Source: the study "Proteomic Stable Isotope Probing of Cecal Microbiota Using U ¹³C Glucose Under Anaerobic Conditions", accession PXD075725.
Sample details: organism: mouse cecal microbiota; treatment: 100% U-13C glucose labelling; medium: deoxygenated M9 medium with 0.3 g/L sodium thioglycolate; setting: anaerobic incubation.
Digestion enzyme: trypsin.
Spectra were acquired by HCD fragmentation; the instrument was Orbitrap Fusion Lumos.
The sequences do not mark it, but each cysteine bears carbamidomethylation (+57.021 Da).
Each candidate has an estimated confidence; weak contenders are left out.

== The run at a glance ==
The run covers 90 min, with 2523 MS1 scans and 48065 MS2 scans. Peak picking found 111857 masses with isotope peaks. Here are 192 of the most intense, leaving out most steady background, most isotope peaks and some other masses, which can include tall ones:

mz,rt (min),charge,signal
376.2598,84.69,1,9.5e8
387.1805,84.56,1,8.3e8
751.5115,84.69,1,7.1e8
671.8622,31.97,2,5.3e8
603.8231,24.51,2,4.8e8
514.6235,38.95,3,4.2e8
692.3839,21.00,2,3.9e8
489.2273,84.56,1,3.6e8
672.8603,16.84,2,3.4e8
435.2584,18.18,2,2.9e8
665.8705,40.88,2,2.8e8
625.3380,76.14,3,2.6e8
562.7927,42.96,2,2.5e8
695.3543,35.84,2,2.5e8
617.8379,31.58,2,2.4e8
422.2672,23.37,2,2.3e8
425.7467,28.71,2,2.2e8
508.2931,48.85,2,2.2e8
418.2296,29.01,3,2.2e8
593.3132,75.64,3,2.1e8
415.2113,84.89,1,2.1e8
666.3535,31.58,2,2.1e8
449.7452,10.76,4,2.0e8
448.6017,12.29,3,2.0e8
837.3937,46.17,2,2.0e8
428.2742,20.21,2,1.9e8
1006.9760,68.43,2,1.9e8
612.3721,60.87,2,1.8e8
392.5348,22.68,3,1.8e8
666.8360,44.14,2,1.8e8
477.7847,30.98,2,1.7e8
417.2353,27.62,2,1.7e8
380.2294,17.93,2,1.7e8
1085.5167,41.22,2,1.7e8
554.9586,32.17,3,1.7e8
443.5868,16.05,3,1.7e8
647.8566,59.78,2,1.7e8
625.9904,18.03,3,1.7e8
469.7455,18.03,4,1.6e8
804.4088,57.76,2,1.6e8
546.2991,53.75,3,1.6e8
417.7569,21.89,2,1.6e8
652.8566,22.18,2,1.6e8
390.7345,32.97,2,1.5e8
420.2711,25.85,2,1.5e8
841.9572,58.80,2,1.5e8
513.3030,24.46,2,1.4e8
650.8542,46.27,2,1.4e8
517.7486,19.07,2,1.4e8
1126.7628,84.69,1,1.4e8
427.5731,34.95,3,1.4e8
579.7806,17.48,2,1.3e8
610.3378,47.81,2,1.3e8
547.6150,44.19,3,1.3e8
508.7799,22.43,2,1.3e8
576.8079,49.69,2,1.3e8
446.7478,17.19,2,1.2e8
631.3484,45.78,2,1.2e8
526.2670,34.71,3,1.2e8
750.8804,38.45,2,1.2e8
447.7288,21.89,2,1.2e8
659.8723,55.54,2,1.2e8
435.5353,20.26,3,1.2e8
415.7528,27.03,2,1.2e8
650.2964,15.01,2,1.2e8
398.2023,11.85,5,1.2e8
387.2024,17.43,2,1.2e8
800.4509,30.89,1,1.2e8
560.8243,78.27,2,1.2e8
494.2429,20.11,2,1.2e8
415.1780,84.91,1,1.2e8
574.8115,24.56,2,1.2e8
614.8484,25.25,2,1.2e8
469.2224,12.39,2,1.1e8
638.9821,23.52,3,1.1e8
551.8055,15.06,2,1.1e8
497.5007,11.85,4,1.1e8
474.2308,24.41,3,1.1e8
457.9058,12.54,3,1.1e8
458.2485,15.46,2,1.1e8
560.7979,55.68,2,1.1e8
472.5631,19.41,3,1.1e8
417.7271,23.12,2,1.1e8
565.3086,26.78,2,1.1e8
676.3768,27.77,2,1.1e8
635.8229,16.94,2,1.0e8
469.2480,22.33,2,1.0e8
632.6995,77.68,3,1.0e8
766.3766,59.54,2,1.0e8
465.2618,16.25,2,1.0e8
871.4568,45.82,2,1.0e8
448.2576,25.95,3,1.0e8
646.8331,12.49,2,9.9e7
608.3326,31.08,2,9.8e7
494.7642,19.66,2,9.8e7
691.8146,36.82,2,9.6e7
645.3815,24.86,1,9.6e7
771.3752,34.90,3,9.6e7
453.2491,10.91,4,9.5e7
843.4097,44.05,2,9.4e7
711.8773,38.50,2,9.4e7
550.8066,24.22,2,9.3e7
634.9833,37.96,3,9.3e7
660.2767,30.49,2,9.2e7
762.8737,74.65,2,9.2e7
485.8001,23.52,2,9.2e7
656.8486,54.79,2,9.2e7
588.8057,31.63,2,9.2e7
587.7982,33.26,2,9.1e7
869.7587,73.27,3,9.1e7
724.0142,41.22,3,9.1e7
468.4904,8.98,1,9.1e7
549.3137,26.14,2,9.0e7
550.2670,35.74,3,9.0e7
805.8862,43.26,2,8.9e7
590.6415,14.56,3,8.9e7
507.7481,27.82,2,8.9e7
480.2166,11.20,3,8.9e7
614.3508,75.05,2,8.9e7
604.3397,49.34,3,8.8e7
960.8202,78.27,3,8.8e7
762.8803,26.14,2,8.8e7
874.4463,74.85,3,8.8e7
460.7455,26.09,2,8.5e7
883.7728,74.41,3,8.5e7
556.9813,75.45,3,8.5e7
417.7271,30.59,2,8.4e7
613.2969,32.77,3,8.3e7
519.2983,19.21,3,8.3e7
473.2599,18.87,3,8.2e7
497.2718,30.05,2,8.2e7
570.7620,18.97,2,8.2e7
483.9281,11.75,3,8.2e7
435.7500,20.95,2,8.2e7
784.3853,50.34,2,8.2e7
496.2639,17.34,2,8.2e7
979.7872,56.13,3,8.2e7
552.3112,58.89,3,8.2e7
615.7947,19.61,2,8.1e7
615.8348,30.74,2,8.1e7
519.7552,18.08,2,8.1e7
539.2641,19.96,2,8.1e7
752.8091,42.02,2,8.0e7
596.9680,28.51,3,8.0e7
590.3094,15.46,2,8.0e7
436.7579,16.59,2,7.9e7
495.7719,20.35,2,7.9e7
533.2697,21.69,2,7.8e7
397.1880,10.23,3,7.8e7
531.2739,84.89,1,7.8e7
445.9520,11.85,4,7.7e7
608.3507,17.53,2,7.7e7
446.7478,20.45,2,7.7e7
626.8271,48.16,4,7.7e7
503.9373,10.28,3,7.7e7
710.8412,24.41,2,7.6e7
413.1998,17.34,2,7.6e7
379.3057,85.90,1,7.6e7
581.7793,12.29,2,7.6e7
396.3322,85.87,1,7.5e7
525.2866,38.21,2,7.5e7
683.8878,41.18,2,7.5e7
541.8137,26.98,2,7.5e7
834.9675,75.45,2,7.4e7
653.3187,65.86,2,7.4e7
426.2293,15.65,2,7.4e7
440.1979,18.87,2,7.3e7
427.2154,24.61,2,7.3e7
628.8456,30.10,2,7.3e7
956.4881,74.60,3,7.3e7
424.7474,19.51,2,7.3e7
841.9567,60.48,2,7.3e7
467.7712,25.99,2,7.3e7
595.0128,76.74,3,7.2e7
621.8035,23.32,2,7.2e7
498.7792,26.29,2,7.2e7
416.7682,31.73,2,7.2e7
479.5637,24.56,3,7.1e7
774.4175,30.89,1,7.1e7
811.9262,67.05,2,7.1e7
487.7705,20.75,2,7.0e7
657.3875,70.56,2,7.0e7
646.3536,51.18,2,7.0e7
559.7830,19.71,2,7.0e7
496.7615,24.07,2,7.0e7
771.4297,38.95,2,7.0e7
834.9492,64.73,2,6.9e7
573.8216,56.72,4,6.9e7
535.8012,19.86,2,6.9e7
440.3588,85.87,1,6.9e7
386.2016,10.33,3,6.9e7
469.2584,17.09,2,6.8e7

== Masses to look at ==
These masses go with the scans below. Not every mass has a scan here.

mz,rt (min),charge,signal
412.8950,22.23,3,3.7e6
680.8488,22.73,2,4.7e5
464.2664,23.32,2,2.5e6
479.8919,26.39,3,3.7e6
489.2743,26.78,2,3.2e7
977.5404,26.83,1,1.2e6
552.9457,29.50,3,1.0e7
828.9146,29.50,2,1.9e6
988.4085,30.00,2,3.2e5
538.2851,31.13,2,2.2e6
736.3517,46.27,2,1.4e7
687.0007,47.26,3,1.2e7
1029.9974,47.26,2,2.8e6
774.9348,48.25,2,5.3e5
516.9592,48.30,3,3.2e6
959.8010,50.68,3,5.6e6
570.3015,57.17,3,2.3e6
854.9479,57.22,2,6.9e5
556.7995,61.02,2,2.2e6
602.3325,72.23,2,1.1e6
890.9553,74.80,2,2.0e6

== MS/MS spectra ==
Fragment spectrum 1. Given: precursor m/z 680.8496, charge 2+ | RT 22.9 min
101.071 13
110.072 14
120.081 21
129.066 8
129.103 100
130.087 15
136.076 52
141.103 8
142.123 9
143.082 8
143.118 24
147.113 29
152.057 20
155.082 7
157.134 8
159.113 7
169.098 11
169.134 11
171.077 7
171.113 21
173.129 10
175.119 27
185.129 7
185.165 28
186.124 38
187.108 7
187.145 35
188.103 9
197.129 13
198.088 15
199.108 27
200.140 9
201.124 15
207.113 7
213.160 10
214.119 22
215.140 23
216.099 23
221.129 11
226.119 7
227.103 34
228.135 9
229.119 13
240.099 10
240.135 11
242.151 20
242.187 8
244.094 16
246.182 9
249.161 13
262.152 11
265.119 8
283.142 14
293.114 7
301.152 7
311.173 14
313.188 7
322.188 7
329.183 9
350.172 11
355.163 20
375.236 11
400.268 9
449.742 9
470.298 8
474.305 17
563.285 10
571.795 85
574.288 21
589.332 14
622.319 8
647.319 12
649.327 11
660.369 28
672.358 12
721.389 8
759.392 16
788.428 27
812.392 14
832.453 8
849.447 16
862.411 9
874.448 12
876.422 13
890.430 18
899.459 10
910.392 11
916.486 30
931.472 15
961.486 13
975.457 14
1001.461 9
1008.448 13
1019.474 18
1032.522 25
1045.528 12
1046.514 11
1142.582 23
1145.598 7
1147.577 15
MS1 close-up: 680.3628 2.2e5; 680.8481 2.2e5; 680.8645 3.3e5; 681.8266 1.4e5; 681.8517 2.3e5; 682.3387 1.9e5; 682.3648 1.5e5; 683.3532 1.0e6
Ions assigned: none
Proposed peptides: no peptide assigned

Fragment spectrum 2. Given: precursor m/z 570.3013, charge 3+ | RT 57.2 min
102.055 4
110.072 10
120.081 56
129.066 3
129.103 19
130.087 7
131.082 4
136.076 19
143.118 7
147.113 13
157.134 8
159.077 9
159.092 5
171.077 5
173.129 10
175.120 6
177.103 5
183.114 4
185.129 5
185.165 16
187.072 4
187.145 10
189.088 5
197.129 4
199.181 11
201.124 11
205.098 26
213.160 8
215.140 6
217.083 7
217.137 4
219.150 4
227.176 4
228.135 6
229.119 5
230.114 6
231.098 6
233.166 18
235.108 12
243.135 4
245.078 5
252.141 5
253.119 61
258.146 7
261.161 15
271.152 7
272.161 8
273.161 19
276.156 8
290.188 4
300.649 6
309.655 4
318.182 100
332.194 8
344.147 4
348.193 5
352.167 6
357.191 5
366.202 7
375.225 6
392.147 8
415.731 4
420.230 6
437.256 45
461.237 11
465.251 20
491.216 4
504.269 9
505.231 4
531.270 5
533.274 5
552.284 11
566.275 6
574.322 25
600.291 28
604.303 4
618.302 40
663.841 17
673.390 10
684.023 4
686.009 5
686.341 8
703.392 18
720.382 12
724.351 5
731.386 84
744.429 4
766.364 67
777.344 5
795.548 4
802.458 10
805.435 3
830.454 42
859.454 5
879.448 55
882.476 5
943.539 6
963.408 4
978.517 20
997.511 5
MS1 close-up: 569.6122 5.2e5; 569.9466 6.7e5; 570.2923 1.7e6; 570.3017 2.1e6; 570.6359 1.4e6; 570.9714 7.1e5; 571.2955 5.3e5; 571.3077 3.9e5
Ions assigned: 147.11 (y1), 276.16 (y2), 375.23 (y3), 504.27 (y4), 766.36 (y6), 879.45 (y7), 978.52 (y8), 271.15 (b2), 531.27 (b4), 618.30 (b5), 309.66 (b5 2+), 731.39 (b6), 830.45 (b7), 415.73 (b7 2+), 943.54 (b8), 129.10 (y1-H2O), 130.09 (y1-NH3), 258.15 (y2-H2O), 600.29 (b5-H2O), 300.65 (b5-H2O 2+), 357.19 (b6-H2O 2+), 703.39 (a6), 802.46 (a7), 344.15 (DEV internal), 392.15 (FDE internal), 461.24 (PYSI internal), 491.22 (FDEV internal), 505.23 (LFDE internal), 673.39 (PYSIVL internal), 102.06 (E immonium), 120.08 (F immonium), 136.08 (Y immonium)
Proposed peptides:
  RNPYSIVLFDEVEK | near certain

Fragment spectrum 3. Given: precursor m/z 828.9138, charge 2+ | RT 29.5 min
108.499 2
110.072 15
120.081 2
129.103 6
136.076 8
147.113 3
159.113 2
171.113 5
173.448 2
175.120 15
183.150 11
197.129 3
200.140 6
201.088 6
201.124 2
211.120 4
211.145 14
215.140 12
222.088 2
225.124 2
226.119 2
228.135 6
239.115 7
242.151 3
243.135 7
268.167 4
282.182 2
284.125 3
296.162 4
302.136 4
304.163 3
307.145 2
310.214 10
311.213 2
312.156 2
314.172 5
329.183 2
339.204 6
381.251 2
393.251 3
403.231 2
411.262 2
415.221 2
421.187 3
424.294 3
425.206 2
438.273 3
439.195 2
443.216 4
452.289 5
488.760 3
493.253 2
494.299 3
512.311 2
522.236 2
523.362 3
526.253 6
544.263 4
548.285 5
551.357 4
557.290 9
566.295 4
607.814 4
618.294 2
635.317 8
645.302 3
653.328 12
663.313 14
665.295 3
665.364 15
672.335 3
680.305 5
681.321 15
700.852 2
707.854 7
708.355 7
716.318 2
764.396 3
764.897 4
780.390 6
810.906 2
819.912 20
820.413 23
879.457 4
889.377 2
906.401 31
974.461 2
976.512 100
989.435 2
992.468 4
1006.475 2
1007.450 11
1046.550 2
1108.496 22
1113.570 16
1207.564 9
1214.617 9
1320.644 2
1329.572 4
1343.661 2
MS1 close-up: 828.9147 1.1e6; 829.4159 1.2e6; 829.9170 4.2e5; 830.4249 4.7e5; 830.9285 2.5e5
Ions assigned: 175.12 (y1), 304.16 (y2), 403.23 (y3), 566.30 (y4), 665.36 (y5), 780.39 (y6), 879.46 (y7), 976.51 (y8), 488.76 (y8 2+), 1113.57 (y9), 557.29 (y9 2+), 1214.62 (y10), 607.81 (y10 2+), 1343.66 (y11), 672.34 (y11 2+), 707.85 (y12 2+), 764.40 (y13 2+), 243.14 (b2), 314.17 (b3), 443.22 (b4), 544.26 (b5), 681.32 (b6), 992.47 (b9), 548.29 (y4-H2O), 225.12 (b2-H2O), 296.16 (b3-H2O), 425.21 (b4-H2O), 526.25 (b5-H2O), 663.31 (b6-H2O), 974.46 (b9-H2O), 215.14 (a2), 415.22 (a4), 653.33 (a6), 819.91 (precursor-H2O 2+), 197.13 (PV internal), 201.09 (AE internal), 211.12 (TH-CO internal), 239.12 (TH internal), 284.13 (AET-H2O internal), 302.14 (AET internal), 312.16 (PVD internal), 439.20 (AETH internal), 110.07 (H immonium), 136.08 (Y immonium), 708.36 (y12 2+ 13C), 764.90 (y13 2+ 13C), 820.41 (precursor-H2O 2+ 13C)
Proposed peptides:
  ELAETHPVDVYVER | near certain

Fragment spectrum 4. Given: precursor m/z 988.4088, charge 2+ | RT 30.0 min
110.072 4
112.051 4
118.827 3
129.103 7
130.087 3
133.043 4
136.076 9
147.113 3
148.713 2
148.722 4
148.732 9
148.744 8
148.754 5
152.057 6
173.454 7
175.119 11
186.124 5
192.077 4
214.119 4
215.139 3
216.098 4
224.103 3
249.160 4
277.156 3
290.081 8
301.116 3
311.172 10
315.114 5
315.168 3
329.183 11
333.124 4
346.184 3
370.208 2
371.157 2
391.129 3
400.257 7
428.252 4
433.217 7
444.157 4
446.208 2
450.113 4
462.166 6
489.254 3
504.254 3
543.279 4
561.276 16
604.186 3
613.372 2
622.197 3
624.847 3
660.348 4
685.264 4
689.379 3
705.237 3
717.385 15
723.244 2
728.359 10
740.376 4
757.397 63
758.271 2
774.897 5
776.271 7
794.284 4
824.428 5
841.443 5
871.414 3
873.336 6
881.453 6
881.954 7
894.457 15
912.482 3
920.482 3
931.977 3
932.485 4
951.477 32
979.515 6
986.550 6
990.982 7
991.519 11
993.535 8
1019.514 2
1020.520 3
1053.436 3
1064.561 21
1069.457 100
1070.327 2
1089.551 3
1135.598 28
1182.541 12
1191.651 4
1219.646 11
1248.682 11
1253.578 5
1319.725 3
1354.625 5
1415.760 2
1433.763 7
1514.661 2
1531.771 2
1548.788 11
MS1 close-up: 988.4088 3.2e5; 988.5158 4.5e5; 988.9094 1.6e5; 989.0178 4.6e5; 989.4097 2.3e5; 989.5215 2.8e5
Ions assigned: 175.12 (y1), 873.34 (y7), 1069.46 (y9), 1182.54 (y10), 1253.58 (y11), 1354.63 (y12), 1514.66 (y13), 333.12 (b3), 462.17 (b4), 622.20 (b5), 723.24 (b6), 794.28 (b7), 315.11 (b3-H2O), 444.16 (b4-H2O), 604.19 (b5-H2O), 705.24 (b6-H2O), 776.27 (b7-H2O), 216.10 (GSA internal), 391.13 (TCE internal), 446.21 (CTAI internal), 450.11 (CEC internal), 133.04 (C(cam) immonium), 136.08 (Y immonium)
Proposed peptides:
  ATCECTAIPVCCGSAYR | near certain

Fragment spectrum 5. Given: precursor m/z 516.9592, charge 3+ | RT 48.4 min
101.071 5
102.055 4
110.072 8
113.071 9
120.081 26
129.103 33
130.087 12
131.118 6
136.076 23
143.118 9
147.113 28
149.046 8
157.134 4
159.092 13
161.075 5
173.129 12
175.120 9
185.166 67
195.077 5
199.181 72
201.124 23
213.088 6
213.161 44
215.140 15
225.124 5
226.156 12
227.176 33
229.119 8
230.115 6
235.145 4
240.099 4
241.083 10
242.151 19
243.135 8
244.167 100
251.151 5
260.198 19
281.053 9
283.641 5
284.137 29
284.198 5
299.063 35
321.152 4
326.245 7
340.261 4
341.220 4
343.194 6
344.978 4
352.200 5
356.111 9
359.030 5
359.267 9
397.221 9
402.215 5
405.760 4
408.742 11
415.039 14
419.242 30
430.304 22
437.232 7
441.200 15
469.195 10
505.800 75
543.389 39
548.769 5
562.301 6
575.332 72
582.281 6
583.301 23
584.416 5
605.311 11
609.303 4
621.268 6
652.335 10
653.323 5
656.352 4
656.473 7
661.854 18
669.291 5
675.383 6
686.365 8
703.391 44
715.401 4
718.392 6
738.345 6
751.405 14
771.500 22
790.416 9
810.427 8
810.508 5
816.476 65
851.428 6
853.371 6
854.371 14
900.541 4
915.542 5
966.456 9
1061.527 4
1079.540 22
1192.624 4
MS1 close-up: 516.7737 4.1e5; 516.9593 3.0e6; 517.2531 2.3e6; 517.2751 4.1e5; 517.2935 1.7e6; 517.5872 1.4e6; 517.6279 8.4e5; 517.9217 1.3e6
Ions assigned: 147.11 (y1), 244.17 (y2), 715.40 (y7), 548.77 (y10 2+), 605.31 (y11 2+), 661.85 (y12 2+), 718.39 (y13 2+), 227.18 (b2), 340.26 (b3), 129.10 (y1-H2O), 130.09 (y1-NH3), 226.16 (y2-H2O), 199.18 (a2), 102.06 (E immonium), 110.07 (H immonium)
Proposed peptides:
  LLLLDEHTAALDPK | near certain

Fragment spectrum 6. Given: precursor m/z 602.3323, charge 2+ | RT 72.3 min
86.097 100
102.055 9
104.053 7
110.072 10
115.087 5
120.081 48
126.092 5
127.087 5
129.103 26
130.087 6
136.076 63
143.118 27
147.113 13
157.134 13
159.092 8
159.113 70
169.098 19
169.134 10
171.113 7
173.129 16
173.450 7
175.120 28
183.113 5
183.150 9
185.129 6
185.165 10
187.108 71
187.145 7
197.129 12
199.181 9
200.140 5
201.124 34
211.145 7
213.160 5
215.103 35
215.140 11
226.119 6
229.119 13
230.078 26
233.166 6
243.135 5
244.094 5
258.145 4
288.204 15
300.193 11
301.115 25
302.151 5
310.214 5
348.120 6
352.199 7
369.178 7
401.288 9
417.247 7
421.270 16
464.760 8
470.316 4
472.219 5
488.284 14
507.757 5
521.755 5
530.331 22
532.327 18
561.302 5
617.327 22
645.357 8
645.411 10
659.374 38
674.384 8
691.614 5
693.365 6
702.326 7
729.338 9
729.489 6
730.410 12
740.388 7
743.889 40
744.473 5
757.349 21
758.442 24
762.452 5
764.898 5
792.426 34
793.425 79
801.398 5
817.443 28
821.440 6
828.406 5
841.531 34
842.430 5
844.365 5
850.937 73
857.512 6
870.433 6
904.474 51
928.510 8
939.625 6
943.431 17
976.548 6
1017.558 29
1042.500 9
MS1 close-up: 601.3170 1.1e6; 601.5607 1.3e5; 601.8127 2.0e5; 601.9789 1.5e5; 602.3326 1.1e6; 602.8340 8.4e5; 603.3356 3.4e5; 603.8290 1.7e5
Ions assigned: 175.12 (y1), 288.20 (y2), 417.25 (y3), 488.28 (y4), 617.33 (y5), 730.41 (y6), 817.44 (y7), 904.47 (y8), 1017.56 (y9), 187.11 (b2), 300.19 (b3), 169.10 (b2-H2O), 159.11 (a2), 86.10 (L/I immonium), 102.06 (E immonium)
Proposed peptides:
  SVLSSLEAELR | near certain

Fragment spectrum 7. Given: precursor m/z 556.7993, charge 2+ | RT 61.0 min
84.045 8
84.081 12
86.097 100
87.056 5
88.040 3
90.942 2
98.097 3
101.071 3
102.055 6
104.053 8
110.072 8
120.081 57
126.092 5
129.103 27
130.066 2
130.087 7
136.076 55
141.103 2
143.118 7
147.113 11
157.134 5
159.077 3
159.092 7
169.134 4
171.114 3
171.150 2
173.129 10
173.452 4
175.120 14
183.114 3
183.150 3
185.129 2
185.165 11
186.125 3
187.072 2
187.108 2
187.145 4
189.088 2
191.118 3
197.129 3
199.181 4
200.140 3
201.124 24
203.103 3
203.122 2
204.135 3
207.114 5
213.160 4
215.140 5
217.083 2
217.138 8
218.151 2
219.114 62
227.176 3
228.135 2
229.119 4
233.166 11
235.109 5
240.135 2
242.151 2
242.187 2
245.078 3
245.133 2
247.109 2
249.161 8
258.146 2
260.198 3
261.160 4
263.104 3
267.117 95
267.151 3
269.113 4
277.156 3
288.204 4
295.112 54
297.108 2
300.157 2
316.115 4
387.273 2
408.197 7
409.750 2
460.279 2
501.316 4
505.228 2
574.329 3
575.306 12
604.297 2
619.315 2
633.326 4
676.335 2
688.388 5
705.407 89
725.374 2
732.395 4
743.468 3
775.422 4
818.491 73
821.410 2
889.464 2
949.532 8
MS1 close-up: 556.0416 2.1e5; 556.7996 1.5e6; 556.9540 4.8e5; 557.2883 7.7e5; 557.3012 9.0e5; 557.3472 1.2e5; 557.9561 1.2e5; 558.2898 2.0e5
Ions assigned: 175.12 (y1), 288.20 (y2), 387.27 (y3), 501.32 (y4), 705.41 (y6), 818.49 (y7), 409.75 (y7 2+), 949.53 (y8), 295.11 (b2), 408.20 (b3), 267.12 (a2), 185.17 (VL-CO internal), 213.16 (VL internal), 217.14 (MI-CO internal), 233.17 (IF-CO internal), 245.13 (MI internal), 261.16 (IF internal), 86.10 (L/I immonium), 87.06 (N immonium), 104.05 (M immonium), 120.08 (F immonium), 136.08 (Y immonium)
Proposed peptides:
  YMIFGNVLR | near certain
Probable co-eluting peptide: IKEDFFNSIDEAIK [z=3] - 147.11 (y1), 242.19 (b2), 260.20 (y2), 460.28 (y4), 575.31 (y5), 633.33 (b5), 688.39 (y6), 775.42 (y7), 889.46 (y8)

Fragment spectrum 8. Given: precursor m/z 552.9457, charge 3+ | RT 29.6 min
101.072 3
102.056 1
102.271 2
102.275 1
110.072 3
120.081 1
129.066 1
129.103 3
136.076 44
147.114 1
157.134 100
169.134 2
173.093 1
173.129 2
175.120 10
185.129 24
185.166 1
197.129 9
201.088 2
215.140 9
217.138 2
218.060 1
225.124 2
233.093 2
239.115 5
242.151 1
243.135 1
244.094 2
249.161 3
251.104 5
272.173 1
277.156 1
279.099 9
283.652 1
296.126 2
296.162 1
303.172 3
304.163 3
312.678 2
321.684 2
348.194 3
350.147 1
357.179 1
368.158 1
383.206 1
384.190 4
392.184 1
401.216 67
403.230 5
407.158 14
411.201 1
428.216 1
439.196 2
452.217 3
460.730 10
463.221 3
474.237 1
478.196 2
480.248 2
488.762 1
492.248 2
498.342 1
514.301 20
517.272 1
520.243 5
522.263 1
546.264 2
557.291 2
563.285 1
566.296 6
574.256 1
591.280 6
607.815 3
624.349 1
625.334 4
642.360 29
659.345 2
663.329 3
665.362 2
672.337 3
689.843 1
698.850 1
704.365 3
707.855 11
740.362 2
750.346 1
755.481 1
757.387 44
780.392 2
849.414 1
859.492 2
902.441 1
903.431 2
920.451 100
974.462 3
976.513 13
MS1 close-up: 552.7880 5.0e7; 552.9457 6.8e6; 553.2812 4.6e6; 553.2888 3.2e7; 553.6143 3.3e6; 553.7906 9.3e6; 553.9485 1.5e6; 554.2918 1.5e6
Same neutral mass as scan 3, in a different charge state and at about the same time. Recurring here: that scan's y5, y6, y8, y8 2+, y9 2+, y10 2+, y11 2+ and y12 2+.
Ions assigned: 175.12 (y1), 304.16 (y2), 403.23 (y3), 566.30 (y4), 283.65 (y4 2+), 665.36 (y5), 780.39 (y6), 976.51 (y8), 488.76 (y8 2+), 557.29 (y9 2+), 607.82 (y10 2+), 672.34 (y11 2+), 707.86 (y12 2+), 243.14 (b2), 480.25 (y8-NH3 2+), 663.33 (y11-H2O 2+), 698.85 (y12-H2O 2+), 225.12 (b2-H2O), 296.16 (b3-H2O), 974.46 (b9-H2O), 102.06 (a1), 215.14 (a2), 110.07 (H immonium), 136.08 (Y immonium)
Proposed peptides:
  ELAETHPVDVYVER | near certain
Probable co-eluting peptide: AIYDQIPER [z=2] - 185.13 (b2), 348.19 (b3), 401.22 (y3), 463.22 (b4), 514.30 (y4), 591.28 (b5), 642.36 (y5), 704.37 (b6), 757.39 (y6), 920.45 (y7)

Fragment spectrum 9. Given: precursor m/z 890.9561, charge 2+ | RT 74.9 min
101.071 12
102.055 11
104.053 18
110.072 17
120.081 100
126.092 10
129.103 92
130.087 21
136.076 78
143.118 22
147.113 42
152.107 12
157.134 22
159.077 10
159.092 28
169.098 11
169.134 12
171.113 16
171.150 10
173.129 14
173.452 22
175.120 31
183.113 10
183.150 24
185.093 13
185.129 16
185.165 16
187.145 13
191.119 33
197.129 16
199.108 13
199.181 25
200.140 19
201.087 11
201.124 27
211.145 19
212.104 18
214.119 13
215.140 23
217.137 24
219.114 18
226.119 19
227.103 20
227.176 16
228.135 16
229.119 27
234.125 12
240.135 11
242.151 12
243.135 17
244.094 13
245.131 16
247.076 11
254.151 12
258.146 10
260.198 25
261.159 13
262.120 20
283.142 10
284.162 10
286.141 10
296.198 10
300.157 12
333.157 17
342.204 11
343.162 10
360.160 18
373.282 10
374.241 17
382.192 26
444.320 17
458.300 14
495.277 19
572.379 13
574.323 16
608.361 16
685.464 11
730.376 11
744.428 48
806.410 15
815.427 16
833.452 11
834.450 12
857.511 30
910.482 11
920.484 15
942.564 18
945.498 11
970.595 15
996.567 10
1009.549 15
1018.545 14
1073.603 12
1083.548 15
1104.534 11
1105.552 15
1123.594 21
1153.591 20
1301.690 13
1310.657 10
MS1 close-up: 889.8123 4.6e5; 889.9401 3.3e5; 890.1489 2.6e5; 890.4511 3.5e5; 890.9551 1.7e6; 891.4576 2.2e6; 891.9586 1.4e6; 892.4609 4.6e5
Ions assigned: 147.11 (y1), 260.20 (y2), 373.28 (y3), 444.32 (y4), 572.38 (y5), 685.46 (y6), 942.56 (y8), 1073.60 (y9), 1301.69 (y11), 219.11 (b2), 333.16 (b3), 129.10 (y1-H2O), 130.09 (y1-NH3), 191.12 (a2), 101.07 (Q immonium), 102.06 (E immonium), 104.05 (M immonium), 120.08 (F immonium)
Proposed peptides:
  AFNFNNMEQLQAIIK | near certain

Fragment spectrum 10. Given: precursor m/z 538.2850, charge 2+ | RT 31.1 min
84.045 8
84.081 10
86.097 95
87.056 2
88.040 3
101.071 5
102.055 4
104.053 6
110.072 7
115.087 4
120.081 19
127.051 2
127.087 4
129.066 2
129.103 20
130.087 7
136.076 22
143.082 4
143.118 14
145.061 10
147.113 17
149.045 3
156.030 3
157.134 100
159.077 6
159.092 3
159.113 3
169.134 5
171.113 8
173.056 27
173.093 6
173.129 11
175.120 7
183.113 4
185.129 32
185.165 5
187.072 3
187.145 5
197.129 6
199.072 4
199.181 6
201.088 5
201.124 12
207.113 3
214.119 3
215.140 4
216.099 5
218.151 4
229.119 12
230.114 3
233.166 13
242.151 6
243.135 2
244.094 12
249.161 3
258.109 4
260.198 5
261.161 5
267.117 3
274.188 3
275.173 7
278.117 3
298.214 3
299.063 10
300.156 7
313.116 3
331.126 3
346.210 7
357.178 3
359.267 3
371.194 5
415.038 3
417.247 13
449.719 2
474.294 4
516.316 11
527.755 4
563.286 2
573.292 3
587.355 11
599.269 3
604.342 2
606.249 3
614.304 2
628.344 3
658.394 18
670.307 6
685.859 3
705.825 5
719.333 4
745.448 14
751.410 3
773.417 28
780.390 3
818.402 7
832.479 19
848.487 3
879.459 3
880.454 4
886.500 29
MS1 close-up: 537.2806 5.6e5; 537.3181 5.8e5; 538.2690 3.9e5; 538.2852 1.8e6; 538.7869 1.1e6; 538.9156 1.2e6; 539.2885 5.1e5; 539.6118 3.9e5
Ions assigned: none
Proposed peptides: unknown

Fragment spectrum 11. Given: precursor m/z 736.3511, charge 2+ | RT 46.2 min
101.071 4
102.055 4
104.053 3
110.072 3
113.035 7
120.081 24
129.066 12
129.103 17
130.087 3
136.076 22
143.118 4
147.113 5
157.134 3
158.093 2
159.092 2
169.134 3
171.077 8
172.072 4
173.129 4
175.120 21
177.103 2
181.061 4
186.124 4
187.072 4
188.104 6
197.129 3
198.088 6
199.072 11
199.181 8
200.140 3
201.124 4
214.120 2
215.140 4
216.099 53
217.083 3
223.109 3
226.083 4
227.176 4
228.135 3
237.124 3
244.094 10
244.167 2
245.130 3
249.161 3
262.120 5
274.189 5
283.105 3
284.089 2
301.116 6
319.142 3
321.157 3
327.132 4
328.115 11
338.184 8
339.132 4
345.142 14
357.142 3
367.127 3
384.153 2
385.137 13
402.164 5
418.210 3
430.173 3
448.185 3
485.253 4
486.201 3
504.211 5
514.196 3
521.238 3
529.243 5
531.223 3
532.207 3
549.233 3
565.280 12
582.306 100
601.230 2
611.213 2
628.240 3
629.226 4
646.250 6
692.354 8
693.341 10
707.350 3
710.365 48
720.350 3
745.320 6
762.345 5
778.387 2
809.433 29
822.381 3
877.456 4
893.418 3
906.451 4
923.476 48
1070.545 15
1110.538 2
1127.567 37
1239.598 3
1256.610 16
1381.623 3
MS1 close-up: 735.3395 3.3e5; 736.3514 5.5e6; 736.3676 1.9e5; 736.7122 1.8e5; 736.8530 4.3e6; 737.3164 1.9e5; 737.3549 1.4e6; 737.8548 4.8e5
Ions assigned: 175.12 (y1), 338.18 (y2), 485.25 (y3), 582.31 (y4), 710.37 (y5), 809.43 (y6), 923.48 (y7), 1070.55 (y8), 1127.57 (y9), 1256.61 (y10), 216.10 (b2), 345.14 (b3), 402.16 (b4), 549.23 (b5), 762.35 (b7), 158.09 (y1-NH3), 321.16 (y2-NH3), 565.28 (y4-NH3), 693.34 (y5-NH3), 906.45 (y7-NH3), 1110.54 (y9-NH3), 198.09 (b2-H2O), 199.07 (b2-NH3), 327.13 (b3-H2O), 328.12 (b3-NH3), 384.15 (b4-H2O), 385.14 (b4-NH3), 531.22 (b5-H2O), 532.21 (b5-NH3), 646.25 (b6-NH3), 745.32 (b7-NH3), 188.10 (a2), 521.24 (a5), 186.12 (NV-CO internal), 187.07 (EG internal), 200.14 (VQ-CO internal), 214.12 (NV internal), 226.08 (NE-H2O internal), 228.14 (VQ internal), 244.09 (NE internal), 245.13 (PF internal), 262.12 (FN internal), 283.11 (NEG-H2O internal), 301.12 (NEG internal), 319.14 (GFN internal), 418.21 (GFNV internal), 448.19 (NEGF internal), 101.07 (Q immonium), 102.06 (E immonium), 120.08 (F immonium), 136.08 (Y immonium)
Proposed peptides:
  TNEGFNVQPFYR | near certain

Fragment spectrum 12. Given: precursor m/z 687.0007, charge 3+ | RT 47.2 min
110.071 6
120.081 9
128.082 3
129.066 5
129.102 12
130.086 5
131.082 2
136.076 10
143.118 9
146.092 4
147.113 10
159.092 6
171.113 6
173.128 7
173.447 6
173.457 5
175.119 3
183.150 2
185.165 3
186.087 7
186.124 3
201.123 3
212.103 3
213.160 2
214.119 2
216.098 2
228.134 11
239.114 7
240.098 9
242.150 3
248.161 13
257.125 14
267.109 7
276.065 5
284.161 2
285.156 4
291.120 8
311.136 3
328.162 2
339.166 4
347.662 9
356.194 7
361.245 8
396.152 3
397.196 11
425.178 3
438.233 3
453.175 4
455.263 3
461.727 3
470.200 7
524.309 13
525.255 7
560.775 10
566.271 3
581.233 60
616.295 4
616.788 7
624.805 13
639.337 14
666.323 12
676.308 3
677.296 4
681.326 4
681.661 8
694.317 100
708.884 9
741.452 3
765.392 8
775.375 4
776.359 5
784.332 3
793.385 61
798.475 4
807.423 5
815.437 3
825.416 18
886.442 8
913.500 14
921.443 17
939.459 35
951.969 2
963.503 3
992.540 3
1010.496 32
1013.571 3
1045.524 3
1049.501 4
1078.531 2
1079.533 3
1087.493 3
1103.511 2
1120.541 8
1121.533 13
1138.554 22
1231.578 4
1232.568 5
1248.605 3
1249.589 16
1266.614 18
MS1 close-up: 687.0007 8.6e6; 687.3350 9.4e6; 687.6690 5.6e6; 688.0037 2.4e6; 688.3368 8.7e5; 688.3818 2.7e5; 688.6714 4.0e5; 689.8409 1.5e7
Ions assigned: 147.11 (y1), 248.16 (y2), 361.25 (y3), 524.31 (y4), 639.34 (y5), 825.42 (y6), 939.46 (y7), 1010.50 (y8), 1138.55 (y9), 1266.61 (y10), 267.11 (b2), 396.15 (b3), 453.18 (b4), 581.23 (b5), 291.12 (b5 2+), 694.32 (b6), 347.66 (b6 2+), 793.39 (b7), 397.20 (b7 2+), 921.44 (b8), 1049.50 (b9), 525.26 (b9 2+), 1120.54 (b10), 560.78 (b10 2+), 129.10 (y1-H2O), 130.09 (y1-NH3), 1121.53 (y9-NH3), 1248.61 (y10-H2O), 1249.59 (y10-NH3), 624.81 (y10-H2O 2+), 676.31 (b6-H2O), 677.30 (b6-NH3), 775.38 (b7-H2O), 776.36 (b7-NH3), 1103.51 (b10-NH3), 239.11 (a2), 425.18 (a4), 666.32 (a6), 765.39 (a7), 681.33 (precursor-NH3 3+), 185.17 (LV-CO internal), 186.09 (GQ internal), 213.16 (LV internal), 228.13 (VQ internal), 242.15 (QL internal), 257.13 (QQ internal), 328.16 (QQA internal), 356.19 (VQQ internal), 110.07 (H immonium), 136.08 (Y immonium), 159.09 (W immonium), 681.66 (precursor-NH3 3+ 13C)
Proposed peptides:
  HEEGQLVQQANWDYLTK | near certain

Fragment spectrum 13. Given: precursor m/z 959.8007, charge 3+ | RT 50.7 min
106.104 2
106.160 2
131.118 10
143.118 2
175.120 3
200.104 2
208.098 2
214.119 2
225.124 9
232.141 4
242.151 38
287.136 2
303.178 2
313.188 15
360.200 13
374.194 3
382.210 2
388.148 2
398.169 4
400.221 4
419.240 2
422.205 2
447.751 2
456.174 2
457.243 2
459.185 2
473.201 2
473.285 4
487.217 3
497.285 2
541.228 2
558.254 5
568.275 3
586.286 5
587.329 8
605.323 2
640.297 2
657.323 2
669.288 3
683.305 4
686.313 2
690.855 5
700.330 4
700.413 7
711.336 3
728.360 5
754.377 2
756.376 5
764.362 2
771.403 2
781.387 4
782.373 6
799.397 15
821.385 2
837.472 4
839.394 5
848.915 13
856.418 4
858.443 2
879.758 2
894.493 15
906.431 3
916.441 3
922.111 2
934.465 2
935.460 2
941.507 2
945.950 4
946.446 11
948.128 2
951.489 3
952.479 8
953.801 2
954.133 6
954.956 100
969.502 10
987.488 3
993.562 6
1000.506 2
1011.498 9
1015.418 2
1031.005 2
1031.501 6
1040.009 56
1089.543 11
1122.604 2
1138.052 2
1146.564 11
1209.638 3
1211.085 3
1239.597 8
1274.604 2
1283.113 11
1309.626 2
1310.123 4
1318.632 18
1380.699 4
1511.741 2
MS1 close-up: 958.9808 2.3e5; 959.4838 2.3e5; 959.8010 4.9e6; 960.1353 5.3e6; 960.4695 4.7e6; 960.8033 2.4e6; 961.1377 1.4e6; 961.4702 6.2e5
Ions assigned: 175.12 (y1), 232.14 (y2), 303.18 (y3), 360.20 (y4), 473.29 (y5), 587.33 (y6), 700.41 (y7), 837.47 (y8), 419.24 (y8 2+), 894.49 (y9), 447.75 (y9 2+), 993.56 (y10), 497.29 (y10 2+), 1122.60 (y11), 1209.64 (y12), 605.32 (y12 2+), 1380.70 (y14), 690.86 (y14 2+), 1511.74 (y15), 756.38 (y15 2+), 848.92 (y17 2+), 906.43 (y18 2+), 954.96 (y19 2+), 1011.50 (y20 2+), 1040.01 (y21 2+), 1089.54 (y22 2+), 1146.56 (y23 2+), 1211.09 (y24 2+), 1239.60 (y25 2+), 1283.11 (y26 2+), 1318.63 (y27 2+), 922.11 (y28 3+), 242.15 (b2), 313.19 (b3), 400.22 (b4), 457.24 (b5), 586.29 (b6), 700.33 (b7), 799.40 (b8), 856.42 (b9), 969.50 (b10), 945.95 (y19-H2O 2+), 946.45 (y19-NH3 2+), 1031.01 (y21-H2O 2+), 1031.50 (y21-NH3 2+), 1138.05 (y23-NH3 2+), 1274.60 (y26-NH3 2+), 1309.63 (y27-H2O 2+), 1310.12 (y27-NH3 2+), 225.12 (b2-NH3), 382.21 (b4-H2O), 568.28 (b6-H2O), 683.31 (b7-NH3), 781.39 (b8-H2O), 782.37 (b8-NH3), 839.39 (b9-NH3), 951.49 (b10-H2O), 952.48 (b10-NH3), 771.40 (a8), 941.51 (a10), 953.80 (precursor-H2O 3+), 954.13 (precursor-NH3 3+), 200.10 (QA internal), 214.12 (NV internal), 287.14 (QAS internal), 388.15 (SGEN internal), 398.17 (PDGQ internal)
Proposed peptides:
  LQASGENVGLPDGQMGNSEVGHLNIGAGR | near certain

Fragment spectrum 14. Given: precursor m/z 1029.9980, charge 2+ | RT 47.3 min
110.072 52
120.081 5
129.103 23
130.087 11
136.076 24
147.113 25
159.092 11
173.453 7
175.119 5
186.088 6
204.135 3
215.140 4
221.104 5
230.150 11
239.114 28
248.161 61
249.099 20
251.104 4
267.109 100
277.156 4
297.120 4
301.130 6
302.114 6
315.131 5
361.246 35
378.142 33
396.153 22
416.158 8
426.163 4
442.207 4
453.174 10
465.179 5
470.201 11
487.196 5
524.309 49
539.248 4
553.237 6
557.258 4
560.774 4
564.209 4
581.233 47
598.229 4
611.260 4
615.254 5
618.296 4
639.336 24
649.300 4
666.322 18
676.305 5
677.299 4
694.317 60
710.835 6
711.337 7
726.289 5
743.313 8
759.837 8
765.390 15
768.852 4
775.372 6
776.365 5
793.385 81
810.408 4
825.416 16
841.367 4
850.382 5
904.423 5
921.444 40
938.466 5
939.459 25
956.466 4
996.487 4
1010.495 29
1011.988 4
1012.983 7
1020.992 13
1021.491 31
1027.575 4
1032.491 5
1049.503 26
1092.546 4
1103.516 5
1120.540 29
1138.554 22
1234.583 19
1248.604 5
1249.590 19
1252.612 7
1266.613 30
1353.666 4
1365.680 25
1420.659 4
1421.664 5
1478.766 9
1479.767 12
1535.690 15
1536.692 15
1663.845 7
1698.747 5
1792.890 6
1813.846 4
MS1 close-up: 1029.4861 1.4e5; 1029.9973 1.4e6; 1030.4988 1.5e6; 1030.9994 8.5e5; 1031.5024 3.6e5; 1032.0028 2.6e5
Same neutral mass as scan 12, at another charge and at about the same time. Recurring here: that scan's y3, y4, y5, y6, y7, y8, y9 and y10.
Ions assigned: 147.11 (y1), 248.16 (y2), 361.25 (y3), 524.31 (y4), 639.34 (y5), 825.42 (y6), 939.46 (y7), 1010.50 (y8), 1138.55 (y9), 1266.61 (y10), 1365.68 (y11), 1478.77 (y12), 1663.85 (y14), 1792.89 (y15), 267.11 (b2), 396.15 (b3), 453.17 (b4), 581.23 (b5), 694.32 (b6), 793.39 (b7), 921.44 (b8), 1049.50 (b9), 1120.54 (b10), 560.77 (b10 2+), 1234.58 (b11), 1420.66 (b12), 710.84 (b12 2+), 1535.69 (b13), 1698.75 (b14), 129.10 (y1-H2O), 130.09 (y1-NH3), 230.15 (y2-H2O), 1248.60 (y10-H2O), 1249.59 (y10-NH3), 249.10 (b2-H2O), 378.14 (b3-H2O), 564.21 (b5-NH3), 676.31 (b6-H2O), 775.37 (b7-H2O), 776.37 (b7-NH3), 904.42 (b8-NH3), 1103.52 (b10-NH3), 759.84 (b13-NH3 2+), 841.37 (b14-NH3 2+), 239.11 (a2), 553.24 (a5), 666.32 (a6), 765.39 (a7), 1092.55 (a10), 1020.99 (precursor-H2O 2+), 1021.49 (precursor-NH3 2+), 186.09 (GQ internal), 215.14 (LT internal), 277.16 (YL internal), 297.12 (EGQ-H2O internal), 301.13 (NW internal), 302.11 (WD internal), 315.13 (EGQ internal), 416.16 (NWD internal), 442.21 (QQAN internal), 465.18 (WDY internal), 487.20 (ANWD internal), 110.07 (H immonium), 136.08 (Y immonium), 159.09 (W immonium), 711.34 (b12 2+ 13C), 1421.66 (b12 13C), 1479.77 (y12 13C), 1536.69 (b13 13C)
Proposed peptides:
  HEEGQLVQQANWDYLTK | near certain

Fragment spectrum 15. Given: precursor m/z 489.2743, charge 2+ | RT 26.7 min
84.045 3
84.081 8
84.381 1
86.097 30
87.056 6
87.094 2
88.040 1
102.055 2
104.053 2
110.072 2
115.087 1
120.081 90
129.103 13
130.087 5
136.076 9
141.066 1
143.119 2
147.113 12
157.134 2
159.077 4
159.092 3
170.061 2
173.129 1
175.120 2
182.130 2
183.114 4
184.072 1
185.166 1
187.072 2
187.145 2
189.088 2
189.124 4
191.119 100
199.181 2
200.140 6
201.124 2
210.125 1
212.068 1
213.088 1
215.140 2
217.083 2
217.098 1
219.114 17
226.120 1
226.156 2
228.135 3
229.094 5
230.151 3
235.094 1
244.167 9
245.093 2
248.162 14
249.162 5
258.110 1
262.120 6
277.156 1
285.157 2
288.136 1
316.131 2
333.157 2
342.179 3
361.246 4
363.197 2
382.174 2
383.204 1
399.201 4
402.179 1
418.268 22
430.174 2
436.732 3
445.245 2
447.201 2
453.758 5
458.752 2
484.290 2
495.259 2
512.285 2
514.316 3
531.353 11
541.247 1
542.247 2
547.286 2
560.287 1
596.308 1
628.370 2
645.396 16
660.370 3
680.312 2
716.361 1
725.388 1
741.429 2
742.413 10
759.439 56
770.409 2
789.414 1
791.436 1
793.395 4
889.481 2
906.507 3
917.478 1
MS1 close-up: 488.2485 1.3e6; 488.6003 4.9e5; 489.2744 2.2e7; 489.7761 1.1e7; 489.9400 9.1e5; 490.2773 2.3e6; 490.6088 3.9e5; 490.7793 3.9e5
Ions assigned: 147.11 (y1), 248.16 (y2), 361.25 (y3), 418.27 (y4), 531.35 (y5), 645.40 (y6), 759.44 (y7), 906.51 (y8), 453.76 (y8 2+), 219.11 (b2), 333.16 (b3), 447.20 (b4), 560.29 (b5), 129.10 (y1-H2O), 130.09 (y1-NH3), 230.15 (y2-H2O), 201.12 (y4-NH3 2+), 628.37 (y6-NH3), 741.43 (y7-H2O), 742.41 (y7-NH3), 889.48 (y8-NH3), 445.25 (y8-NH3 2+), 316.13 (b3-NH3), 430.17 (b4-NH3), 191.12 (a2), 187.15 (LT-CO internal), 200.14 (NL-CO internal), 215.14 (LT internal), 228.14 (NL internal), 229.09 (NN internal), 262.12 (FN internal), 285.16 (NLG internal), 342.18 (NNL internal), 399.20 (NNLG internal), 84.08 (K-NH3 immonium), 86.10 (L/I immonium), 87.06 (N immonium), 120.08 (F immonium)
Proposed peptides:
  AFNNLGLTK | near certain

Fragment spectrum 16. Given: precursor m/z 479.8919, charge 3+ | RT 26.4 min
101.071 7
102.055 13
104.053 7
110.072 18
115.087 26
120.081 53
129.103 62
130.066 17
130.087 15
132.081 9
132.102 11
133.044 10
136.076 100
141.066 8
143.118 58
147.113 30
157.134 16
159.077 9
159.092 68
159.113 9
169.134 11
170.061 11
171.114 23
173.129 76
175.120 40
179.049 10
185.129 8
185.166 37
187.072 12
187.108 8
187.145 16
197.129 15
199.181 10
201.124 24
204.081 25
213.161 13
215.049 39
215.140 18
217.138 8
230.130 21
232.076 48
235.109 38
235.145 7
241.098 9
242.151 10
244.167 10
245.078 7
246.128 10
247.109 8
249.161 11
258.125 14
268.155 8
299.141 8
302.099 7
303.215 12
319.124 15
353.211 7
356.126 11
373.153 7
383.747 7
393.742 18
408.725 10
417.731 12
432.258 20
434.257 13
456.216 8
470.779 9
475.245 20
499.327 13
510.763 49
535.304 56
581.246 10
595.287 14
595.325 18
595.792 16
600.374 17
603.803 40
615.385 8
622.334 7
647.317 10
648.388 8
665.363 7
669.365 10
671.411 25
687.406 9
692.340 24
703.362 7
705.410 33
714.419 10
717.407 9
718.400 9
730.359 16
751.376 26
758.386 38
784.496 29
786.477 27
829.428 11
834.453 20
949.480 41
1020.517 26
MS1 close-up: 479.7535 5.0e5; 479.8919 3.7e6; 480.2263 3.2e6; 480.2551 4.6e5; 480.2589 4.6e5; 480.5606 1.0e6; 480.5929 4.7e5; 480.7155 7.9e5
Ions assigned: 175.12 (y1), 303.22 (y2), 434.26 (y3), 535.30 (y4), 268.16 (y4 2+), 648.39 (y5), 705.41 (y6), 353.21 (y6 2+), 834.45 (y7), 417.73 (y7 2+), 949.48 (y8), 475.25 (y8 2+), 1020.52 (y9), 510.76 (y9 2+), 603.80 (y10 2+), 456.22 (y11 3+), 232.08 (b2), 687.41 (y6-H2O), 408.73 (y7-H2O 2+), 595.29 (y10-NH3 2+), 204.08 (a2), 302.10 (DEG internal), 373.15 (WAD internal), 102.06 (E immonium), 104.05 (M immonium), 133.04 (C(cam) immonium), 159.09 (W immonium), 595.79 (y10-NH3 2+ 13C)
Proposed peptides:
  ACWADEGITMKR | near certain

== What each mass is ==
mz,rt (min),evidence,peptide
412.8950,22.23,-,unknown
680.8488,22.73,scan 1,unknown
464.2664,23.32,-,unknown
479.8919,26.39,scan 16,ACWADEGITMKR
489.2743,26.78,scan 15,AFNNLGLTK
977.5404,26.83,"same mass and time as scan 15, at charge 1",AFNNLGLTK
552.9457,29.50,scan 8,ELAETHPVDVYVER
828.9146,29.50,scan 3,ELAETHPVDVYVER
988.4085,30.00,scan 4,ATCECTAIPVCCGSAYR
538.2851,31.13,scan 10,unknown
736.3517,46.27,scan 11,TNEGFNVQPFYR
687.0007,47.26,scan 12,HEEGQLVQQANWDYLTK
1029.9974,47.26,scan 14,HEEGQLVQQANWDYLTK
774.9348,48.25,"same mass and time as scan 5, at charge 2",LLLLDEHTAALDPK
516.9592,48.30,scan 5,LLLLDEHTAALDPK
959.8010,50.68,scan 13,LQASGENVGLPDGQMGNSEVGHLNIGAGR
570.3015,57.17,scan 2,RNPYSIVLFDEVEK
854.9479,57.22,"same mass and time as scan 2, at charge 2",RNPYSIVLFDEVEK
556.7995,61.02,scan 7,YMIFGNVLR
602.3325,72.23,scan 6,SVLSSLEAELR
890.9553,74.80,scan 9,AFNFNNMEQLQAIIK